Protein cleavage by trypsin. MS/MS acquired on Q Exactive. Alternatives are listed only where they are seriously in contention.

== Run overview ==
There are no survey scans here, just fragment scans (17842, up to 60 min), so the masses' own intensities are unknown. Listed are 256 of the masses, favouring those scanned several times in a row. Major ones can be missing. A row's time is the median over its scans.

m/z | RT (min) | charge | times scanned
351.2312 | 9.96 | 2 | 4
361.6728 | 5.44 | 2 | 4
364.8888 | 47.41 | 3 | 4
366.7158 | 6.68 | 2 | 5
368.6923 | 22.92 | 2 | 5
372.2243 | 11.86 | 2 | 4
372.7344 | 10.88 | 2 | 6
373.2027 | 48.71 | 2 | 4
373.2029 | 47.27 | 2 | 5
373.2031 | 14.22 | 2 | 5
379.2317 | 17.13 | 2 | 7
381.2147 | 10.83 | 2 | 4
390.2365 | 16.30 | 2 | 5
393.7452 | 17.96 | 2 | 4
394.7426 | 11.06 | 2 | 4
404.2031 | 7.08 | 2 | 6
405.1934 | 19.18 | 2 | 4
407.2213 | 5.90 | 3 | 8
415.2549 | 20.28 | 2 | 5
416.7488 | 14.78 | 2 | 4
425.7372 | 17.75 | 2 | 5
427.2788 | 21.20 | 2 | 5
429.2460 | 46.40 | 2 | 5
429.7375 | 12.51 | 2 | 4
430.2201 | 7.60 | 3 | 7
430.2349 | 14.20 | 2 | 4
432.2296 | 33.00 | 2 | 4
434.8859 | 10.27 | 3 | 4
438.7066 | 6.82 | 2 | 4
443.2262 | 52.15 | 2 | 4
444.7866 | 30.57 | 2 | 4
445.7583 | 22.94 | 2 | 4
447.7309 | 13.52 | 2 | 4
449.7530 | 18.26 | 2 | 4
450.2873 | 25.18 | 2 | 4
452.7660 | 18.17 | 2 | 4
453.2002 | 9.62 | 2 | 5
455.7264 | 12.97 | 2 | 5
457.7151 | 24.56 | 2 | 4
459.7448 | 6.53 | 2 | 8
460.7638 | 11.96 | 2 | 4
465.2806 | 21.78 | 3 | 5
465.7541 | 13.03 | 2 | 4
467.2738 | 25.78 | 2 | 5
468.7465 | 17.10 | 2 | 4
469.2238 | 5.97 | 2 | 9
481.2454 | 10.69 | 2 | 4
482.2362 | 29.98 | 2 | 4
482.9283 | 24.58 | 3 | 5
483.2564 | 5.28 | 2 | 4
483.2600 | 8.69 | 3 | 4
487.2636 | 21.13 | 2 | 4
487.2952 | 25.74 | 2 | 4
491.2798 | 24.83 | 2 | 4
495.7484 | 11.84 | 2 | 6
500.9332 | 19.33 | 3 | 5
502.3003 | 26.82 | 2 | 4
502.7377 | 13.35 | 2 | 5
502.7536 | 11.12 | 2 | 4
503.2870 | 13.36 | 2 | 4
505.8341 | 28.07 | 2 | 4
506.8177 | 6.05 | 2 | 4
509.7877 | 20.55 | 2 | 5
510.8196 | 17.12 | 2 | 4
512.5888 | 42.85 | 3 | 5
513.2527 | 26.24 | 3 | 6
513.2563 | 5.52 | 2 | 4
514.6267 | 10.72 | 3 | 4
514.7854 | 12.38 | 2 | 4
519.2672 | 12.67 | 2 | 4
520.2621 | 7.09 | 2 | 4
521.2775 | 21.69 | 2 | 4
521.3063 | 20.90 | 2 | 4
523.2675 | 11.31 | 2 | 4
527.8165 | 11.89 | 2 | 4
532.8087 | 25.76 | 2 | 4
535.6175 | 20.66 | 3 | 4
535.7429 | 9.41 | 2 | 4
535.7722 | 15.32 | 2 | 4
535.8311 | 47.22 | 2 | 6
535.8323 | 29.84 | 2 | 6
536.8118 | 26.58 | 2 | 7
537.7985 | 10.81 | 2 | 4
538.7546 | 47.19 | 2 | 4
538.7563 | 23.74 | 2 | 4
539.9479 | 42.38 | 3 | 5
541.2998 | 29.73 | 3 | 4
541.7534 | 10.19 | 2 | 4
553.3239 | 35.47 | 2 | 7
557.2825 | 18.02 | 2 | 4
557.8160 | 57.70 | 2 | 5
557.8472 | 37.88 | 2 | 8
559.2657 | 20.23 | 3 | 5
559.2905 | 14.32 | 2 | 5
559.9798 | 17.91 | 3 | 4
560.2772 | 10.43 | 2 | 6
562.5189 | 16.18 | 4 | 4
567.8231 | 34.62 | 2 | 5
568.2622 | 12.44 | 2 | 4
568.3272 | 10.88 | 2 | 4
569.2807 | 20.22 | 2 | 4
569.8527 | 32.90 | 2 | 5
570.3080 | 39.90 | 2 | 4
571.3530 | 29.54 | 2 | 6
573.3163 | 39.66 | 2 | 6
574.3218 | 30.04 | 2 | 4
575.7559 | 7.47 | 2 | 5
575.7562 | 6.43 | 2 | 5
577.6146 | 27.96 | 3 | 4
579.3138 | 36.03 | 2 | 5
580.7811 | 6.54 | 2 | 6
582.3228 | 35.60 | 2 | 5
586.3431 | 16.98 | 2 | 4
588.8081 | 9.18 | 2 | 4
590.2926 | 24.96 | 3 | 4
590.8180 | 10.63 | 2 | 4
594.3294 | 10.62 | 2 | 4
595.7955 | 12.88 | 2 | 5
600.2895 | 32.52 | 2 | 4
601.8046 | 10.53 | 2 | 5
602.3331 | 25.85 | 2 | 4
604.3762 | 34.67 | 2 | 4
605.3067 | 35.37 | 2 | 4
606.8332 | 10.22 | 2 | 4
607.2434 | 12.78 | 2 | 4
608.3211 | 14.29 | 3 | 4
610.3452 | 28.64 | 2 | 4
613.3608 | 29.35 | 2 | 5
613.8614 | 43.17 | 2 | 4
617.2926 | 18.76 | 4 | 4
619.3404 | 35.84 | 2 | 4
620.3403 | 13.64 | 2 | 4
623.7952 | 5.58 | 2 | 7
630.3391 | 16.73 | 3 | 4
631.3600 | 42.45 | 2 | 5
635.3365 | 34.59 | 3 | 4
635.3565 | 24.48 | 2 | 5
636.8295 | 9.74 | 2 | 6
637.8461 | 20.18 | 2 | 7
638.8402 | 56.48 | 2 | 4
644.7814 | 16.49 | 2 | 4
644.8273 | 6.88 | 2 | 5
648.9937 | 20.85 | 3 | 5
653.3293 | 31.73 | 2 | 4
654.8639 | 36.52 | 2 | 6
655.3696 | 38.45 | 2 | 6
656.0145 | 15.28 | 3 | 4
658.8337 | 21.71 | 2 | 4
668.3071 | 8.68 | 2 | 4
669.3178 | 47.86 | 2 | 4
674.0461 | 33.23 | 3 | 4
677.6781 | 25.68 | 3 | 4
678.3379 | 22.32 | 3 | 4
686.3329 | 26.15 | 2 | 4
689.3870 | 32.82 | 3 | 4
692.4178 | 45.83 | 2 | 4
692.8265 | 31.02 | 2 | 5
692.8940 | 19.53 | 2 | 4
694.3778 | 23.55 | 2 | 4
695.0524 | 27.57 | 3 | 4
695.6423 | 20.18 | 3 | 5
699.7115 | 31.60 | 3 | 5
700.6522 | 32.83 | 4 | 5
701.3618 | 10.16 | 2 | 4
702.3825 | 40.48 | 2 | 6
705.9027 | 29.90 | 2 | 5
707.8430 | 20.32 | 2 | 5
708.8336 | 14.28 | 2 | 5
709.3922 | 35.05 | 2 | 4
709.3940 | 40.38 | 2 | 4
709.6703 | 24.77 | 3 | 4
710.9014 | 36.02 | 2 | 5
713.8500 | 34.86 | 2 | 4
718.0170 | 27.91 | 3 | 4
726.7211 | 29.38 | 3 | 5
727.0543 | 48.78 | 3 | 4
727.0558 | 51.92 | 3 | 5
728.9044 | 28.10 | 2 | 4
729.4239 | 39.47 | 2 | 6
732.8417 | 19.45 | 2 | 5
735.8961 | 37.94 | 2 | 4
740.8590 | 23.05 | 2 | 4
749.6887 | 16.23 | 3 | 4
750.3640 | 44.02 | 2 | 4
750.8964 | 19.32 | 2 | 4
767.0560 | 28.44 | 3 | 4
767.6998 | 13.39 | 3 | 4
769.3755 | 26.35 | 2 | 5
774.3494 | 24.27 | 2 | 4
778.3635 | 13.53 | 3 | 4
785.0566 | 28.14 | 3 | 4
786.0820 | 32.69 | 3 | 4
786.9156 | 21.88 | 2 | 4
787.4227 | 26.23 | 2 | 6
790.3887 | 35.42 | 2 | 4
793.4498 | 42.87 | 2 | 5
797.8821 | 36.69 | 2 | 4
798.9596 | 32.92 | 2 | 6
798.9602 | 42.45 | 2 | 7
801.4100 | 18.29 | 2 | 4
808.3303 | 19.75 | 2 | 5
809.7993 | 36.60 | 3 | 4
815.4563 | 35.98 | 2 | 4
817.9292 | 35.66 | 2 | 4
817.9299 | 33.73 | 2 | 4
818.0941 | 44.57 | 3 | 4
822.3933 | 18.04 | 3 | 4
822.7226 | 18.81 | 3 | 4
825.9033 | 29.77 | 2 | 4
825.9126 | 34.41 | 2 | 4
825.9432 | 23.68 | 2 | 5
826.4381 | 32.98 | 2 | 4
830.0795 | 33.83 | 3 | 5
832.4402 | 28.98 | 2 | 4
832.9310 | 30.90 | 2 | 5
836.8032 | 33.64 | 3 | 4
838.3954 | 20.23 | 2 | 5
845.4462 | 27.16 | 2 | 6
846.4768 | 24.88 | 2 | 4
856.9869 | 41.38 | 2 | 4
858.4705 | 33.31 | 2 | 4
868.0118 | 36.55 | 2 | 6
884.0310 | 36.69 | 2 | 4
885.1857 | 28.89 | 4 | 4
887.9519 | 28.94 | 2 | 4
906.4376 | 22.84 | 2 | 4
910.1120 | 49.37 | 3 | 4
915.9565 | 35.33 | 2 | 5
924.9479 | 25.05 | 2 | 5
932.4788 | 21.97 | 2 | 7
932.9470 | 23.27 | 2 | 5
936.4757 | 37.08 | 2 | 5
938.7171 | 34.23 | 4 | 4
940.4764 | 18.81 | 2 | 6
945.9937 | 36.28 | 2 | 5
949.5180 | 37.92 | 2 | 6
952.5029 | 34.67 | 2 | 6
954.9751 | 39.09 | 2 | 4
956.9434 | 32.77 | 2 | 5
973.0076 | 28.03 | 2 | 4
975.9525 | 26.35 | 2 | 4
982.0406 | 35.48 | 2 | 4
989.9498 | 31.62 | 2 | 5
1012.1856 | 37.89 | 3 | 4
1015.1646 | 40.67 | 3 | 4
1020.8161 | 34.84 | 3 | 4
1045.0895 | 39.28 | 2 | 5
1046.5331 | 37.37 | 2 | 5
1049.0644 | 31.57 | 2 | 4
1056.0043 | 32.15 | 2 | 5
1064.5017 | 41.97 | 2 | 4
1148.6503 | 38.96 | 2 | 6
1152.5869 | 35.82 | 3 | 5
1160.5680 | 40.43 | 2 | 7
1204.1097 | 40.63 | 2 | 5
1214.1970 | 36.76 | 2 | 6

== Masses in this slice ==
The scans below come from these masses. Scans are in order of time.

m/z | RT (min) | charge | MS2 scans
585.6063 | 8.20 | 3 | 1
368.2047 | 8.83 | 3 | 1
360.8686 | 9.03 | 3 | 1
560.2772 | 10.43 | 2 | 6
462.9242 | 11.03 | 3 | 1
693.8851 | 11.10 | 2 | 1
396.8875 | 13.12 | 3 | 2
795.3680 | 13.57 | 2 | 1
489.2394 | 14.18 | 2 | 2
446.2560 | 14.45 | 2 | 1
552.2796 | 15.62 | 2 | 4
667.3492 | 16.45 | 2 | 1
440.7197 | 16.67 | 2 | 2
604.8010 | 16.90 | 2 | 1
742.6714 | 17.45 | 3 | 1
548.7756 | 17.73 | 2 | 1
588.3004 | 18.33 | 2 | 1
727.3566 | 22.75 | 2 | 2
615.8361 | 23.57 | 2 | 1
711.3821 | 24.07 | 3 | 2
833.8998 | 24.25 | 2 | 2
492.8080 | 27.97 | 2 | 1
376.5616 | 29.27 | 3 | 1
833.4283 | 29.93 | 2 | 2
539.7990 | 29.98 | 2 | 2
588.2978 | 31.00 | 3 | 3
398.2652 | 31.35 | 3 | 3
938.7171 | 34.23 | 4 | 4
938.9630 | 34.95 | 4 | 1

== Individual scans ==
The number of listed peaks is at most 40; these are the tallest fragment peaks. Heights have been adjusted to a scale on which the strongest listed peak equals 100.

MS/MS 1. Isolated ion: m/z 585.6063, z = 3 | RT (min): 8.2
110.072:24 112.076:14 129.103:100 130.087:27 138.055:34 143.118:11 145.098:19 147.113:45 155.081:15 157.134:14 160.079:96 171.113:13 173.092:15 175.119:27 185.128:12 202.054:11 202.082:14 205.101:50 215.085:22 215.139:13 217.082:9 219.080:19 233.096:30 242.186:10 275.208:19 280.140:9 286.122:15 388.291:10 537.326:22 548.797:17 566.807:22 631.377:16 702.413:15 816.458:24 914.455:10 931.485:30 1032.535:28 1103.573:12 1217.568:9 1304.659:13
Possible identities: {"MTAM[Oxidation]SNATDNANELKK": "near certain, 99%"}
Ion assignments: 129.103: y1-H2O, 130.087: y1-NH3, 145.098: internal TA-CO, 147.113: y1, 155.081: internal TA-H2O, 173.092: internal TA, 202.082: internal SN, 205.101: a2, 215.085: b2-H2O, 217.082: internal TD, 219.080: internal AM[Oxidation], 233.096: b2, 242.186: internal LK, 275.208: y2, 286.122: b3-H2O, 388.291: y3, 631.377: y5, 702.413: y6, 816.458: y7, 914.455: y8-NH3, 931.485: y8, 1032.535: y9, 1103.573: y10

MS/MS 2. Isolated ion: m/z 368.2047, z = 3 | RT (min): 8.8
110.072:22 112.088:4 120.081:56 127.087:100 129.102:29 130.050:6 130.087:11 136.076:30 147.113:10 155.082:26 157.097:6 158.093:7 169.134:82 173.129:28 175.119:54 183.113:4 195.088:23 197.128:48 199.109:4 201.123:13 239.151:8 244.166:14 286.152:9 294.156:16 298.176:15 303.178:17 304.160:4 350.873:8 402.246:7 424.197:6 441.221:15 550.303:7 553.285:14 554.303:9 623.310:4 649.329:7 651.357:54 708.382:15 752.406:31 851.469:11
Possible identities: {"GPPVTPLHER": "near certain, 99%"}
Ion assignments: 110.072: H immonium, 112.088: R-NH3 immonium, 127.087: a2, 155.082: b2, 158.093: y1-NH3, 169.134: internal PV-CO, 173.129: internal VT-CO, 175.119: y1, 183.113: internal VT-H2O, 197.128: internal PV, 199.109: internal TP, 201.123: internal VT, 286.152: y2-H2O, 298.176: internal PVT, 304.160: y2, 424.197: y3-NH3, 441.221: y3, 554.303: y4, 651.357: y5, 752.406: y6, 851.469: y7

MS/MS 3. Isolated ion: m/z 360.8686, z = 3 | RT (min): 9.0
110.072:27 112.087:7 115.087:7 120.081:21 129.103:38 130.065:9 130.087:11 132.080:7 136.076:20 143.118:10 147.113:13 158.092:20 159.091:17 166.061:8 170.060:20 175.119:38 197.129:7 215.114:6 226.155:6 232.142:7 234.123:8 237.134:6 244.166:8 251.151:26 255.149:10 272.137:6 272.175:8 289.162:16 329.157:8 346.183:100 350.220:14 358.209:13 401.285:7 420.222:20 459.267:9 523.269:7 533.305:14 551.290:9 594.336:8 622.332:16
Possible identities: {"LHVSGGALGGGR": "near certain, 99%"}
Ion assignments: 110.072: H immonium, 112.087: R-NH3 immonium, 158.092: y1-NH3, 175.119: y1, 215.114: y2-NH3, 232.142: y2, 237.134: internal HV, 251.151: b2, 272.137: y3-NH3, 289.162: y3, 329.157: y4-NH3, 346.183: y4, 350.220: b3, 459.267: y5, 551.290: b6, 594.336: a7, 622.332: b7

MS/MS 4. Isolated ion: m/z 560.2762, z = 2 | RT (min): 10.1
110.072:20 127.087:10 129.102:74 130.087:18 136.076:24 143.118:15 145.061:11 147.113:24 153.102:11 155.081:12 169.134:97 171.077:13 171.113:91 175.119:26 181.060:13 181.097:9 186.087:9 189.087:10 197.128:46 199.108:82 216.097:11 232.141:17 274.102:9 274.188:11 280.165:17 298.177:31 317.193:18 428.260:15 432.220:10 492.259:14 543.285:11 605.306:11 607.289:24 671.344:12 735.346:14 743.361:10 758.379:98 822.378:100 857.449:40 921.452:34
Possible identities: {"TPVSQDM[Oxidation]LGR": "near certain, 99%"}
Ion assignments: 169.134: internal PV-CO, 171.113: a2, 175.119: y1, 181.097: b2-H2O, 197.128: internal PV, 199.108: b2, 216.097: internal SQ, 232.141: y2, 280.165: b3-H2O, 298.177: b3, 428.260: y4-CH4SO, 492.259: y4, 543.285: y5-CH4SO, 607.289: y5, 671.344: y6-CH4SO, 735.346: y6, 758.379: y7-CH4SO, 822.378: y7, 857.449: y8-CH4SO, 921.452: y8

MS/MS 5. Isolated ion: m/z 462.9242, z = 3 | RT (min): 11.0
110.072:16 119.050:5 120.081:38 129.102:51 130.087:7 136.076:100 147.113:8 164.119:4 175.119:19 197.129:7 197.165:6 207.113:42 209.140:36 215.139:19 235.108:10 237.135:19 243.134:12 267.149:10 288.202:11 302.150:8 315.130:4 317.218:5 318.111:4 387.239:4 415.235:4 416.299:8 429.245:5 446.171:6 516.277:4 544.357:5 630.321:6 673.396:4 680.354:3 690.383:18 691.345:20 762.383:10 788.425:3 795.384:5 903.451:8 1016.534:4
Possible identities: not identified

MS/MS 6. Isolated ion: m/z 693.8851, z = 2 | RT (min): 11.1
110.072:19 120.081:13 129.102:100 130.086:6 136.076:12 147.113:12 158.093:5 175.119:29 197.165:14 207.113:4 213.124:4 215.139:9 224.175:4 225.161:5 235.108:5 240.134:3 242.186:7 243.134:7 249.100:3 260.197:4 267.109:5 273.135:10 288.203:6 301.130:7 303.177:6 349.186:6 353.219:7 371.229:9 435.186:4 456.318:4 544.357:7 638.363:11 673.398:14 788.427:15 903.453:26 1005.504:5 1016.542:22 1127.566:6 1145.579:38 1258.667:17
Possible identities: no reliable match

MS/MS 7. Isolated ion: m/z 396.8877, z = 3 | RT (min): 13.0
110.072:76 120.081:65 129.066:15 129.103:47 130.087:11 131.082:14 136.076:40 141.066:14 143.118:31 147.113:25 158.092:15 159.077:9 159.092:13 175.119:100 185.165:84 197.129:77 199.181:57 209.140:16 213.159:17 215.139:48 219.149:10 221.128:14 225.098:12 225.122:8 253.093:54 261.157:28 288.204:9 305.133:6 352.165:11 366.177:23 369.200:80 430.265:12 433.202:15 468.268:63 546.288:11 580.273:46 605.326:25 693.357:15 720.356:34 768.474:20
Possible identities: {"ELLIDHVGHR": "near certain, 99%"}
Ion assignments: 110.072: H immonium, 158.092: y1-NH3, 175.119: y1, 215.139: a2, 225.122: b2-H2O, 352.165: y6-NH3(2+), 366.177: internal IDH, 369.200: y3, 468.268: y4, 605.326: y5, 720.356: y6

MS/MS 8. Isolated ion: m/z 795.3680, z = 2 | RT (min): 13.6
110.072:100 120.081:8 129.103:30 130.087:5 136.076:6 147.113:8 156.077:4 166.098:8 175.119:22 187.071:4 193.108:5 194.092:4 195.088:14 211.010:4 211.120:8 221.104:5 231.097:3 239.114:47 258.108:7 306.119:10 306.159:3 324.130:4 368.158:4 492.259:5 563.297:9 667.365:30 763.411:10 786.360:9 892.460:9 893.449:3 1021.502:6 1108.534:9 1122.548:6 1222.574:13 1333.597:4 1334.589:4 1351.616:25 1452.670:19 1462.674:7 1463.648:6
Possible identities: {"HTENSEETVASVMR": "near certain, 99%"}
Ion assignments: 110.072: H immonium, 175.119: y1, 211.120: a2, 221.104: b2-H2O, 231.097: internal TE, 239.114: b2, 306.159: y2, 368.158: b3, 492.259: y4, 563.297: y5, 763.411: y7, 786.360: precursor-H2O(2+), 892.460: y8, 1021.502: y9, 1108.534: y10, 1222.574: y11, 1333.597: y12-H2O, 1334.589: y12-NH3, 1351.616: y12, 1452.670: y13

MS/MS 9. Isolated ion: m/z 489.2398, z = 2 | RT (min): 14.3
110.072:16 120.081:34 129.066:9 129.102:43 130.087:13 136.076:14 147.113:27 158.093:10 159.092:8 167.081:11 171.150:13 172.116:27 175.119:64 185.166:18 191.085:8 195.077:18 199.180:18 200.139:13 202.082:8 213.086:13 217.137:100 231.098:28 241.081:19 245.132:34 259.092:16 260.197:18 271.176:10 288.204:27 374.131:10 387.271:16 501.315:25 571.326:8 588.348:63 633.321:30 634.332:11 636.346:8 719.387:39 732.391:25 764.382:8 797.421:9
Possible identities: {"EEMSNVLR": "near certain, 99%"}
Ion assignments: 158.093: y1-NH3, 175.119: y1, 231.098: a2, 241.081: b2-H2O, 259.092: b2, 271.176: y2-NH3, 288.204: y2, 387.271: y3, 501.315: y4, 571.326: y5-NH3, 588.348: y5, 719.387: y6

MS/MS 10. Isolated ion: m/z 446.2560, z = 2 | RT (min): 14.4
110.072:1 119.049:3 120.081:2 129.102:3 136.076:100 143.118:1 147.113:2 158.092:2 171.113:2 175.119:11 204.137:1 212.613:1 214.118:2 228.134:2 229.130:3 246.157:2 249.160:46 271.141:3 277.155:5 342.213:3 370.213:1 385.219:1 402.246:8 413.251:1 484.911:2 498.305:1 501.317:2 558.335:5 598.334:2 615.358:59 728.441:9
Possible identities: {"YLGGVGVAR": "near certain, 99%"}
Ion assignments: 136.076: Y immonium, 143.118: internal LG-CO, 158.092: y1-NH3, 171.113: internal LG, 175.119: y1, 214.118: internal GGV, 228.134: internal LGG, 229.130: y2-NH3, 246.157: y2, 249.160: a2, 271.141: internal GGVG, 277.155: b2, 385.219: y4-NH3, 402.246: y4, 501.317: y5, 558.335: y6, 598.334: y7-NH3, 615.358: y7, 728.441: y8

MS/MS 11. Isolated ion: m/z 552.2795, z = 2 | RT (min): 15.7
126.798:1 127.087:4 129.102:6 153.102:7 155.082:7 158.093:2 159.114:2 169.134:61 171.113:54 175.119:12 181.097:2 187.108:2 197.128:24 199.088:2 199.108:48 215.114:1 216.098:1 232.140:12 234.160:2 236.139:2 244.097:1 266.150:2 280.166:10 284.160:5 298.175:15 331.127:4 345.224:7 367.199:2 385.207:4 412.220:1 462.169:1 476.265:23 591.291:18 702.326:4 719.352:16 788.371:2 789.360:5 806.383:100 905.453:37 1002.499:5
Against scan 4, this peptide measures about 15.99 Da lighter. Recurring here: scan 4's b2, b3, y1 and y2. Moved by the same mass: scan 4's y4 to 476.265, y5 to 591.291, y6 to 719.352, y7 to 806.383, y8 to 905.453.
Possible identities: {"TPVSQDMLGR": "near certain, 99%"}
Ion assignments: 158.093: y1-NH3, 159.114: internal VS-CO, 169.134: internal PV-CO, 171.113: a2, 175.119: y1, 181.097: b2-H2O, 187.108: internal VS, 197.128: internal PV, 199.108: b2, 215.114: y2-NH3, 216.098: internal SQ, 232.140: y2, 266.150: internal PVS-H2O, 280.166: b3-H2O, 284.160: internal PVS, 298.175: b3, 331.127: internal SQD, 345.224: y3, 367.199: b4-H2O, 385.207: b4, 412.220: internal PVSQ, 462.169: internal SQDM, 476.265: y4, 591.291: y5, 702.326: y6-NH3, 719.352: y6, 788.371: y7-H2O, 789.360: y7-NH3, 806.383: y7, 905.453: y8, 1002.499: y9

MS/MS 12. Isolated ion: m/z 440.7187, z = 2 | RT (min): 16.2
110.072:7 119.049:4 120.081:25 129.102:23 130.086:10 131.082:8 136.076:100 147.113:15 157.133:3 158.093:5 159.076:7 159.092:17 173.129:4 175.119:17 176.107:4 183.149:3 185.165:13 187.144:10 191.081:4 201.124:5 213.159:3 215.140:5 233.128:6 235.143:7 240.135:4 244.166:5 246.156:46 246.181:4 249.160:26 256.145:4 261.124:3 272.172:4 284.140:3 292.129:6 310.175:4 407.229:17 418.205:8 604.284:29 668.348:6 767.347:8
Possible identities: {"LYWGDAR": "toss-up, 45%", "IYWGDAR": "toss-up, 45%"}
These differ only by I and L, which have the same mass.
Ion assignments (top candidate): 136.076: Y immonium, 158.093: y1-NH3, 159.092: W immonium, 175.119: y1, 246.156: y2, 249.160: a2, 418.205: y4, 604.284: y5, 767.347: y6

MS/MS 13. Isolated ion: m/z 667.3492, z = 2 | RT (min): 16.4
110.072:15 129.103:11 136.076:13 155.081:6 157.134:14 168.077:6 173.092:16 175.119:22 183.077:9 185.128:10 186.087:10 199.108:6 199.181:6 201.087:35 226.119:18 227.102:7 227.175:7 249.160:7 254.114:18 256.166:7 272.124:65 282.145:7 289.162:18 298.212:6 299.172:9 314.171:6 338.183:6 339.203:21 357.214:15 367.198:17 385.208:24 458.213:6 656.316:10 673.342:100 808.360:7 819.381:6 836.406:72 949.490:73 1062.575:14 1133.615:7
Possible identities: {"EAAILYPTHYR": "near certain, 99%"}
Ion assignments: 110.072: H immonium, 136.076: Y immonium, 157.134: internal AI-CO, 173.092: a2, 175.119: y1, 183.077: b2-H2O, 185.128: internal AI, 199.108: internal PT, 199.181: internal IL-CO, 201.087: b2, 227.175: internal IL, 254.114: b3-H2O, 256.166: internal AAI, 272.124: b3, 298.212: internal AIL, 338.183: y2, 357.214: a4, 367.198: b4-H2O, 385.208: b4, 458.213: y3-NH3, 656.316: y5-NH3, 673.342: y5, 819.381: y6-NH3, 836.406: y6, 949.490: y7, 1062.575: y8, 1133.615: y9

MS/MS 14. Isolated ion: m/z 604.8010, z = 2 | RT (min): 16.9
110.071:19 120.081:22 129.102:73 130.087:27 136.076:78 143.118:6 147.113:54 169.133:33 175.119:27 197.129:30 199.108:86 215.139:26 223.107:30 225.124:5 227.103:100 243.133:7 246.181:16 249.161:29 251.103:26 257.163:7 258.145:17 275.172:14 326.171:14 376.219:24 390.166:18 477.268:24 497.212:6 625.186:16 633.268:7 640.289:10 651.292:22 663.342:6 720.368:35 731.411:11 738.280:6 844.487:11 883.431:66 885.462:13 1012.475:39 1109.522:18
Possible identities: {"VPEYGWTTQK": "near certain, 99%"}
Ion assignments: 129.102: y1-H2O, 130.087: y1-NH3, 136.076: Y immonium, 147.113: y1, 169.133: a2, 197.129: b2, 199.108: internal PE-CO, 227.103: internal PE, 257.163: y2-H2O, 258.145: y2-NH3, 275.172: y2, 326.171: b3, 376.219: y3, 390.166: internal PEY, 477.268: y4, 633.268: internal PEYGW, 663.342: y5, 720.368: y6, 883.431: y7, 1012.475: y8, 1109.522: y9

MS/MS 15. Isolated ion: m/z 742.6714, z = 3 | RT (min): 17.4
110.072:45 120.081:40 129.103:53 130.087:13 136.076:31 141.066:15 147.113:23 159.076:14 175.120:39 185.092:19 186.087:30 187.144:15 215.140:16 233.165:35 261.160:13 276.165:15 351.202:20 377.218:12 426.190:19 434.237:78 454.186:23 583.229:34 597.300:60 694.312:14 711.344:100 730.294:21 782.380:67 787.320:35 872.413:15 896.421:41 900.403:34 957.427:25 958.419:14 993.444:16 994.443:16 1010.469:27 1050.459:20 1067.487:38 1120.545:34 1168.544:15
Possible identities: {"ANMHEFGLGTTGNNANYGTTR": "near certain, 99%"}
Ion assignments: 110.072: H immonium, 120.081: F immonium, 136.076: Y immonium, 141.066: internal GT-H2O, 159.076: internal GT, 175.120: y1, 186.087: b2, 276.165: y2, 377.218: y3, 426.190: a4, 434.237: y4, 454.186: b4, 583.229: b5, 597.300: y5, 694.312: y6-NH3, 711.344: y6, 730.294: b6, 782.380: y7, 787.320: b7, 872.413: a8, 896.421: y8, 900.403: b8, 957.427: b9, 993.444: y9-NH3, 994.443: y9-NH3 isotope, 1010.469: y9, 1050.459: y10-NH3, 1067.487: y10, 1168.544: y11

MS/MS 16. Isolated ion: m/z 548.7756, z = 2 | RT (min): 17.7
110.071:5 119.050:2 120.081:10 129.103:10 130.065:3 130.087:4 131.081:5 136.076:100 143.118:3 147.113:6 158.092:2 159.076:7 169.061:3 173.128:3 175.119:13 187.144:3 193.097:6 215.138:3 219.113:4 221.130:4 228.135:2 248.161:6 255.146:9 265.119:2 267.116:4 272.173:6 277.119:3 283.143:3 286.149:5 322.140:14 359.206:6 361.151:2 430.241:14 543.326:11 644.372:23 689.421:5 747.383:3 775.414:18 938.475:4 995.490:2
Possible identities: {"TGYMTLASPR": "near certain, 99%"}
Ion assignments: 131.081: a2, 136.076: Y immonium, 158.092: y1-NH3, 159.076: b2, 175.119: y1, 187.144: internal TL-CO, 215.138: internal TL, 255.146: y2-NH3, 272.173: y2, 322.140: b3, 359.206: y3, 430.241: y4, 543.326: y5, 644.372: y6, 775.414: y7, 938.475: y8, 995.490: y9

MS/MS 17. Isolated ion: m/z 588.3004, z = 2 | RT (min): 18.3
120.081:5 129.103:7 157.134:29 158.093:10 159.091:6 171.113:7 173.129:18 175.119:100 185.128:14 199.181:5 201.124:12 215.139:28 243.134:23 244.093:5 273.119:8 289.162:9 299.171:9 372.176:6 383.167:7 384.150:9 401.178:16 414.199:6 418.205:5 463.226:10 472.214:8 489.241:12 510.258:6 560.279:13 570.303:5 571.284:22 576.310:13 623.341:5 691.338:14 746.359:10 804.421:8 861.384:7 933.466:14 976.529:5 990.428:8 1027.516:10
Possible identities: {"LEELDLSSNR": "near certain, 99%"}
Ion assignments: 158.093: y1-NH3, 173.129: internal LS-CO, 175.119: y1, 201.124: internal LS, 215.139: a2, 243.134: b2, 289.162: y2, 372.176: b3, 463.226: y4, 576.310: y5, 691.338: y6, 804.421: y7, 933.466: y8

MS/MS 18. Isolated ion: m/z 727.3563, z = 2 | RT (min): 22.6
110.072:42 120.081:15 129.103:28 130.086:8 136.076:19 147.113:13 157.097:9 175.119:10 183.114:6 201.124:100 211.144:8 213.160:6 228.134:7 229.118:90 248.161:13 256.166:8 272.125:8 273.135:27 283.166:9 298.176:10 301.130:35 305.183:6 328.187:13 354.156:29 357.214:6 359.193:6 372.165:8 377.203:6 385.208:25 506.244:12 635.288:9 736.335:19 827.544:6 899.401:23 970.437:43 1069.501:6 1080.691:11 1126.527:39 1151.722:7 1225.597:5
Possible identities: {"DLVGVAYTEEETK": "near certain, 99%"}
Ion assignments: 129.103: y1-H2O, 130.086: y1-NH3, 136.076: Y immonium, 147.113: y1, 157.097: internal VG, 201.124: a2, 213.160: internal LV, 228.134: internal GVA, 229.118: b2, 248.161: y2, 256.166: internal VGV, 328.187: b3, 357.214: a4, 359.193: y3-H2O, 377.203: y3, 385.208: b4, 506.244: y4, 635.288: y5, 736.335: y6, 899.401: y7, 970.437: y8, 1069.501: y9, 1126.527: y10, 1225.597: y11

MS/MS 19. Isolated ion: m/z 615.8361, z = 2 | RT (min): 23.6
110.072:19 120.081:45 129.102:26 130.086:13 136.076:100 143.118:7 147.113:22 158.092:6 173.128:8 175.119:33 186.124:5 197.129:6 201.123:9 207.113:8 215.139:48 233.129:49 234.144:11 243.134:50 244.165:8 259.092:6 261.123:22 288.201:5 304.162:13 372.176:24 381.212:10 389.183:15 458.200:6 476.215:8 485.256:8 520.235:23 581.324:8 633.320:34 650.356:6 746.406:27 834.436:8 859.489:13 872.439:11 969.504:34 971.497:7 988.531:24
Possible identities: {"IEELLLSEER": "toss-up, 45%", "IEELLISEER": "toss-up, 45%"}
These differ only by I and L, which have the same mass.
Ion assignments (top candidate): 158.092: y1-NH3, 175.119: y1, 215.139: a2, 243.134: b2, 304.162: y2, 372.176: b3, 485.256: b4, 520.235: y4, 633.320: y5, 746.406: y6, 859.489: y7, 971.497: y8-NH3, 988.531: y8

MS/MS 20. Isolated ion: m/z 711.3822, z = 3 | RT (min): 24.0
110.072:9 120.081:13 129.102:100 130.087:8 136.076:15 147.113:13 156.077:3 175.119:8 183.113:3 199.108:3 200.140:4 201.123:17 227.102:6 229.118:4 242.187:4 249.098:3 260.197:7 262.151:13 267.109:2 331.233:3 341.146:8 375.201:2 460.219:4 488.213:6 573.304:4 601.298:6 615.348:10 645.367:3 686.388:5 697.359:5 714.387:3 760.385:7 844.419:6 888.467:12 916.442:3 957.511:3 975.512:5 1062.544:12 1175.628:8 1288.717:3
Possible identities: {"DLKPENFLLSSKDENAALK": "near certain, 99%"}
Ion assignments: 120.081: F immonium, 129.102: y1-H2O, 130.087: y1-NH3, 147.113: y1, 201.123: a2, 229.118: b2, 242.187: y2-H2O, 260.197: y2, 331.233: y3, 341.146: internal PEN, 375.201: internal NFL, 488.213: internal PENF, 601.298: internal PENFL, 697.359: b6, 714.387: internal PENFLL, 760.385: y7, 844.419: b7, 957.511: b8, 975.512: y9, 1062.544: y10, 1175.628: y11, 1288.717: y12

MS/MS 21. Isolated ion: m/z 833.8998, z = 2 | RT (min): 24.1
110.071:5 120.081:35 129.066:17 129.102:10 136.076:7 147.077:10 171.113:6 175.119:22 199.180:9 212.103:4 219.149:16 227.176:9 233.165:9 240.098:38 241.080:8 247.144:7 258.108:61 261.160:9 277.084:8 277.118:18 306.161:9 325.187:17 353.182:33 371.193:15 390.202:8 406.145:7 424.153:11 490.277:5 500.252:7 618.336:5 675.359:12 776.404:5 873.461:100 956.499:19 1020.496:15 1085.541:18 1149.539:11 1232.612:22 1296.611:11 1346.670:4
Possible identities: {"EQIFEM[Oxidation]PTGGAAIMR": "near certain, 99%"}
Ion assignments: 120.081: F immonium, 129.066: internal GA, 175.119: y1, 233.165: internal IF-CO, 240.098: b2-H2O, 241.080: b2-NH3, 258.108: b2, 261.160: internal IF, 277.084: internal EM[Oxidation], 277.118: internal FE, 306.161: y2, 353.182: b3-H2O, 371.193: b3, 390.202: internal IFE, 406.145: internal FEM[Oxidation]-H2O, 424.153: internal FEM[Oxidation], 490.277: y4, 500.252: b4-H2O, 618.336: y6, 675.359: y7, 776.404: y8, 873.461: y9, 956.499: y10-CH4SO, 1020.496: y10, 1085.541: y11-CH4SO, 1149.539: y11, 1232.612: y12-CH4SO, 1296.611: y12

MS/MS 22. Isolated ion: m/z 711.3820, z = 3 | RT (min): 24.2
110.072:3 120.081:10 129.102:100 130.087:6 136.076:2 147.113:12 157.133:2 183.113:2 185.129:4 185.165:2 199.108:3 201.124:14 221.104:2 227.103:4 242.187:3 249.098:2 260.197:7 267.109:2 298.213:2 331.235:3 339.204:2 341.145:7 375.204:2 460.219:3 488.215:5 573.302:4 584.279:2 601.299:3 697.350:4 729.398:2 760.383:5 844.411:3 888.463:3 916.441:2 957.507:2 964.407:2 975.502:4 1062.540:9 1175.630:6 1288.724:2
The same precursor as scan 20 and at about the same time. Shared peaks include that scan's y1, y2, y3, y7, y9, y10, y11 and y12.
Possible identities: {"DLKPENFLLSSKDENAALK": "near certain, 99%"}
Ion assignments: 120.081: F immonium, 129.102: y1-H2O, 130.087: y1-NH3, 147.113: y1, 201.124: a2, 242.187: y2-H2O, 260.197: y2, 331.235: y3, 339.204: b3-H2O, 341.145: internal PEN, 375.204: internal NFL, 488.215: internal PENF, 601.299: internal PENFL, 697.350: b6, 760.383: y7, 844.411: b7, 888.463: y8, 957.507: b8, 975.502: y9, 1062.540: y10, 1175.630: y11, 1288.724: y12

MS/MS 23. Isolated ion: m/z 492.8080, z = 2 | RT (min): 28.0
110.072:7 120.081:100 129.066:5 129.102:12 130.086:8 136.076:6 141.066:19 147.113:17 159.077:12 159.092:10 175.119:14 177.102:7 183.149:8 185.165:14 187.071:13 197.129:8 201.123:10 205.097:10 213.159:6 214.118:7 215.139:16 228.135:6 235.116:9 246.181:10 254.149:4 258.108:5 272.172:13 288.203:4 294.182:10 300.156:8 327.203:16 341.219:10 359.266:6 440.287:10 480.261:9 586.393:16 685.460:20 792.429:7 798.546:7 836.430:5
Possible identities: {"ADIVNLLVK": "near certain, 99%"}
Ion assignments: 129.102: y1-H2O, 130.086: y1-NH3, 147.113: y1, 159.077: a2, 187.071: b2, 246.181: y2, 300.156: b3, 327.203: internal IVN, 341.219: internal NLL, 359.266: y3, 440.287: internal IVNL, 586.393: y5, 685.460: y6, 798.546: y7

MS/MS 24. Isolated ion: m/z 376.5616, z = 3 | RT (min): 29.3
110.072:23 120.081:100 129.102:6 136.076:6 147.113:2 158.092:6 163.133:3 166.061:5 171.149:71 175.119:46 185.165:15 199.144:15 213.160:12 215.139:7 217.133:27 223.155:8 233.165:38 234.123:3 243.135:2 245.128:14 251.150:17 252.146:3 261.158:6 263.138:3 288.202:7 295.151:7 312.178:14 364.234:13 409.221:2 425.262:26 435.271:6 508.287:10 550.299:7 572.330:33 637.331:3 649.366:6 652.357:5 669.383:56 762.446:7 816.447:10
Possible identities: {"VVLFPFLHR": "near certain, 99%"}
Ion assignments: 110.072: H immonium, 120.081: F immonium, 158.092: y1-NH3, 171.149: a2, 175.119: y1, 185.165: internal VL-CO, 199.144: b2, 213.160: internal VL, 217.133: internal FP-CO, 223.155: internal LH-CO, 233.165: internal LF-CO, 245.128: internal FP, 251.150: internal LH, 261.158: internal LF, 295.151: y2-NH3, 312.178: y2, 425.262: y3, 572.330: y4, 652.357: y5-NH3, 669.383: y5, 816.447: y6

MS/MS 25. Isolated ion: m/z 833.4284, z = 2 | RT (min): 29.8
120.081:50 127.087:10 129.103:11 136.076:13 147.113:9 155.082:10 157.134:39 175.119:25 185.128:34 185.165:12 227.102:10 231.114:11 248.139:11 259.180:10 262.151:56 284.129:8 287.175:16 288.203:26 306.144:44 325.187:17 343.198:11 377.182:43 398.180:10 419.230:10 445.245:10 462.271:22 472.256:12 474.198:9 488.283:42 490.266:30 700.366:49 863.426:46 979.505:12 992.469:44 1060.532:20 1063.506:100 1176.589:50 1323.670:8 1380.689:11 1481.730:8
Possible identities: {"AITGFIAQ[Deamidated]YPDAELR": "near certain, 99%"}
Ion assignments: 120.081: F immonium, 136.076: Y immonium, 157.134: a2, 175.119: y1, 185.128: b2, 288.203: y2, 306.144: internal TGF, 325.187: b4-H2O, 343.198: b4, 419.230: internal ITGF, 462.271: a5, 472.256: b5-H2O, 488.283: y4, 490.266: b5, 700.366: y6, 863.426: y7, 992.469: y8, 1063.506: y9, 1176.589: y10, 1323.670: y11, 1380.689: y12, 1481.730: y13

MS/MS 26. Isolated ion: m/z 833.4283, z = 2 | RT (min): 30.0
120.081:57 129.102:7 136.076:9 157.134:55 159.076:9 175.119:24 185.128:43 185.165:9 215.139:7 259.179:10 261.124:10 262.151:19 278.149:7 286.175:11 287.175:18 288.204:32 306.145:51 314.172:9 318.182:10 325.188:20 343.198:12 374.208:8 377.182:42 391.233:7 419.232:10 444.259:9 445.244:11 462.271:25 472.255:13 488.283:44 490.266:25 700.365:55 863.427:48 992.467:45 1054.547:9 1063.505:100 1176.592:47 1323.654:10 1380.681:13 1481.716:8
Same precursor as scan 25 and at about the same time. Recurring here: scan 25's y6, y7, y8, y9, y10, y11, y12 and y13.
Possible identities: {"AITGFIAQ[Deamidated]YPDAELR": "near certain, 99%"}
Ion assignments: 120.081: F immonium, 136.076: Y immonium, 157.134: a2, 159.076: internal TG, 175.119: y1, 185.128: b2, 215.139: internal IT, 261.124: internal YP, 286.175: b3, 288.204: y2, 306.145: internal TGF, 314.172: internal IAQ[Deamidated], 318.182: internal GFI, 325.188: b4-H2O, 343.198: b4, 419.232: internal ITGF, 462.271: a5, 472.255: b5-H2O, 488.283: y4, 490.266: b5, 700.365: y6, 863.427: y7, 992.467: y8, 1063.505: y9, 1176.592: y10, 1323.654: y11, 1380.681: y12, 1481.716: y13

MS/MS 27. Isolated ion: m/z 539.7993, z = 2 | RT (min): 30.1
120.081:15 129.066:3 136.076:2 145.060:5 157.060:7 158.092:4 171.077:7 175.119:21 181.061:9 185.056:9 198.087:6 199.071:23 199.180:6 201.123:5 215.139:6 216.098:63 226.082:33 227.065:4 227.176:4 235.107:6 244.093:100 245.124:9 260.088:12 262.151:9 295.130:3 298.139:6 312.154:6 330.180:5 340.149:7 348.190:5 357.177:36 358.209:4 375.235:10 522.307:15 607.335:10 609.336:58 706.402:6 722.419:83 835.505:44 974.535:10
Possible identities: {"NELLSLFSR": "near certain, 98%"}
Ion assignments: 120.081: F immonium, 158.092: y1-NH3, 175.119: y1, 199.180: internal LL-CO, 201.123: internal LS, 216.098: a2, 226.082: b2-H2O, 227.065: b2-NH3, 227.176: internal LL, 235.107: internal FS, 244.093: b2, 245.124: y2-NH3, 262.151: y2, 330.180: internal SLF-H2O, 340.149: b3-NH3, 348.190: internal SLF, 357.177: b3, 522.307: y4, 609.336: y5, 722.419: y6, 835.505: y7

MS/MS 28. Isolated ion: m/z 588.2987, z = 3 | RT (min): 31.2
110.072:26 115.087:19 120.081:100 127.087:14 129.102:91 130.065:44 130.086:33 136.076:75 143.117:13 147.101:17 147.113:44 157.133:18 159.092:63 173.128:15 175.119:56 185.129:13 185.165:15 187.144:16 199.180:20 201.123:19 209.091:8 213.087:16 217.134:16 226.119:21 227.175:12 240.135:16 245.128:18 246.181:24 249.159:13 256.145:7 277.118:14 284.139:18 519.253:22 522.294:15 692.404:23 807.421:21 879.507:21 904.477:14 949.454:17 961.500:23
Possible identities: {"NKEFPWGPDGLFEVK": "near certain, 99%"}
Ion assignments: 120.081: F immonium, 129.102: y1-H2O, 130.086: y1-NH3, 147.113: y1, 159.092: W immonium, 226.119: b2-NH3, 246.181: y2, 519.253: b4, 522.294: y4, 692.404: y6, 807.421: y7, 904.477: y8, 961.500: y9

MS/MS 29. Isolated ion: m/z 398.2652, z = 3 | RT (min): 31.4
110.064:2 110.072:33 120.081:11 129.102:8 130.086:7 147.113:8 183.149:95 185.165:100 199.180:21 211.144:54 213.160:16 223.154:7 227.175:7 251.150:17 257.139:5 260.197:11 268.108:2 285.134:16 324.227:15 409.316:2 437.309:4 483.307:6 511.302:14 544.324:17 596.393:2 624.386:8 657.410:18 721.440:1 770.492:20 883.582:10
Possible identities: {"LVPLIIFHLK": "very likely, 95%"}
Ion assignments: 110.072: H immonium, 120.081: F immonium, 129.102: y1-H2O, 130.086: y1-NH3, 147.113: y1, 183.149: internal PL-CO, 185.165: a2, 199.180: internal LI-CO, 211.144: internal PL, 213.160: b2, 223.154: internal HL-CO, 227.175: internal LI, 251.150: internal HL, 257.139: internal FH-CO, 260.197: y2, 285.134: internal FH, 324.227: internal PLI, 437.309: internal PLII, 511.302: internal IIFH, 544.324: y4, 657.410: y5, 721.440: internal PLIIFH, 770.492: y6, 883.582: y7

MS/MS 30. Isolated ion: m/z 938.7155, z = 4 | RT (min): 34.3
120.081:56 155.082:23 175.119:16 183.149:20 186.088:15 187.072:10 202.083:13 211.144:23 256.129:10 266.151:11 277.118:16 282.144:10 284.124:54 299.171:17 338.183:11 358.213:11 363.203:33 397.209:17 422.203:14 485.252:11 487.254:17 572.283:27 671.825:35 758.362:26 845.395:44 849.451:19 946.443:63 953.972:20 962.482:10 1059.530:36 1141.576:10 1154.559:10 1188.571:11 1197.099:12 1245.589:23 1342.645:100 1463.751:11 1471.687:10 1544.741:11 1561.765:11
Possible identities: {"QGLGTVAQDRDYKEPPPAPLFEPGELTSWSFYR": "near certain, 99%"}
Ion assignments: 120.081: F immonium, 155.082: internal PG, 175.119: y1, 183.149: internal PL-CO, 186.088: b2, 187.072: internal GE, 211.144: internal PL, 266.151: internal PPA, 277.118: internal FE, 282.144: b3-NH3, 284.124: internal EPG, 299.171: b3, 338.183: y2, 358.213: internal PLF, 363.203: internal PPPA, 397.209: internal PGEL, 485.252: y3, 487.254: internal PLFE, 572.283: y4, 671.825: y11(2+), 758.362: y5, 845.395: y6, 946.443: y7, 953.972: b18-NH3(2+), 962.482: b18(2+), 1059.530: y8, 1188.571: y9, 1197.099: b22-NH3(2+), 1245.589: y10, 1342.645: y11, 1471.687: y12, 1544.741: b14-NH3, 1561.765: b14

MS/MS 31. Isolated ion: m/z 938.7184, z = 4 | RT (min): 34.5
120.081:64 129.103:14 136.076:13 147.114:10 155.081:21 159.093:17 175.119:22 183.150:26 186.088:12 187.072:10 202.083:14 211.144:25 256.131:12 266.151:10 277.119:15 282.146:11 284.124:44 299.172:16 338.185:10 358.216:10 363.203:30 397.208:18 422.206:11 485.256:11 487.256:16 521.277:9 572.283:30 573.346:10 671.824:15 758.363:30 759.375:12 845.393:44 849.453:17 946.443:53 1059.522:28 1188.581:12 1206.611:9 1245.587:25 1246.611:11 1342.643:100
The same precursor as scan 30 and at about the same time. Shared peaks include that scan's y5, y6, y7, y8, y9, y10, y11 and y11(2+).
Possible identities: {"QGLGTVAQDRDYKEPPPAPLFEPGELTSWSFYR": "very likely, 90%"}
Ion assignments: 120.081: F immonium, 136.076: Y immonium, 155.081: internal PG, 159.093: W immonium, 175.119: y1, 183.150: internal PL-CO, 186.088: b2, 187.072: internal GE, 211.144: internal PL, 266.151: internal PPA, 277.119: internal FE, 282.146: b3-NH3, 284.124: internal EPG, 299.172: b3, 338.185: y2, 358.216: internal PLF, 363.203: internal PPPA, 397.208: internal PGEL, 485.256: y3, 487.256: internal PLFE, 572.283: y4, 671.824: y11(2+), 758.363: y5, 845.393: y6, 946.443: y7, 1059.522: y8, 1188.581: y9, 1245.587: y10, 1342.643: y11

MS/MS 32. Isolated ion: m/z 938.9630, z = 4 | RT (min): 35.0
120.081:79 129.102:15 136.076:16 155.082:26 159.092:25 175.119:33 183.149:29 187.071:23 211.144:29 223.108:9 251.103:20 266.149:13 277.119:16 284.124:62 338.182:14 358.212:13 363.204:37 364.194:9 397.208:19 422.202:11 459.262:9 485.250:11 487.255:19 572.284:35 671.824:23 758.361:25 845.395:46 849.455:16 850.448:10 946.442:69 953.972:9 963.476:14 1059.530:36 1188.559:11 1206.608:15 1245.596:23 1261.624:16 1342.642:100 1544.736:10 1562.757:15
Against scan 31, the neutral mass is about 0.98 Da heavier. The peaks in common include that scan's y5, y6, y7, y8, y9, y10, y11 and y11(2+). Moved by the same mass: scan 31's b2 to 187.071.
Possible identities: {"Q[Deamidated]GLGTVAQDRDYKEPPPAPLFEPGELTSWSFYR": "very likely, 85%"}
Ion assignments: 120.081: F immonium, 136.076: Y immonium, 155.082: internal PG, 159.092: W immonium, 175.119: y1, 183.149: internal PL-CO, 187.071: b2, 211.144: internal PL, 266.149: internal PPA, 277.119: internal FE, 284.124: internal EPG, 338.182: y2, 358.212: internal PLF, 363.204: internal PPPA, 397.208: internal PGEL, 485.250: y3, 487.255: internal PLFE, 572.284: y4, 671.824: y11(2+), 758.361: y5, 845.395: y6, 946.442: y7, 953.972: b18-H2O(2+), 1059.530: y8, 1188.559: y9, 1245.596: y10, 1342.642: y11, 1544.736: b14-H2O, 1562.757: b14

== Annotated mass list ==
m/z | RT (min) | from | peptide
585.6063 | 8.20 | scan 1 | MTAM[Oxidation]SNATDNANELKK
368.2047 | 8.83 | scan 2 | GPPVTPLHER
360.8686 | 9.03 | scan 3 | LHVSGGALGGGR
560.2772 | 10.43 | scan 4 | TPVSQDM[Oxidation]LGR
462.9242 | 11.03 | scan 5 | unassigned
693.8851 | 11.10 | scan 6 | unassigned
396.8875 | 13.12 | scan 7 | ELLIDHVGHR
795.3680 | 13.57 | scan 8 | HTENSEETVASVMR
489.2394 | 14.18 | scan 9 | EEMSNVLR
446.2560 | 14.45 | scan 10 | YLGGVGVAR
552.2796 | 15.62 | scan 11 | TPVSQDMLGR
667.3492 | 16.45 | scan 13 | EAAILYPTHYR
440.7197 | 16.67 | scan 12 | LYWGDAR (I or L uncertain)
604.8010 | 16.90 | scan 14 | VPEYGWTTQK
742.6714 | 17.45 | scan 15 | ANMHEFGLGTTGNNANYGTTR
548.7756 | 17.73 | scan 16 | TGYMTLASPR
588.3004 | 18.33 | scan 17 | LEELDLSSNR
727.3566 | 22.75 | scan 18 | DLVGVAYTEEETK
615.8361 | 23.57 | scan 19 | IEELLLSEER (I or L uncertain)
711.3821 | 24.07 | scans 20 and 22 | DLKPENFLLSSKDENAALK
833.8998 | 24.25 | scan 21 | EQIFEM[Oxidation]PTGGAAIMR
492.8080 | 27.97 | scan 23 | ADIVNLLVK
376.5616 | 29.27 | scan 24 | VVLFPFLHR
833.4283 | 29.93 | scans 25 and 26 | AITGFIAQ[Deamidated]YPDAELR
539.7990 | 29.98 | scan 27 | NELLSLFSR
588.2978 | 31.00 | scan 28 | NKEFPWGPDGLFEVK
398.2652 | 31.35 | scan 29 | LVPLIIFHLK
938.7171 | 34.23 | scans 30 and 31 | QGLGTVAQDRDYKEPPPAPLFEPGELTSWSFYR
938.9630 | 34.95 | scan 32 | Q[Deamidated]GLGTVAQDRDYKEPPPAPLFEPGELTSWSFYR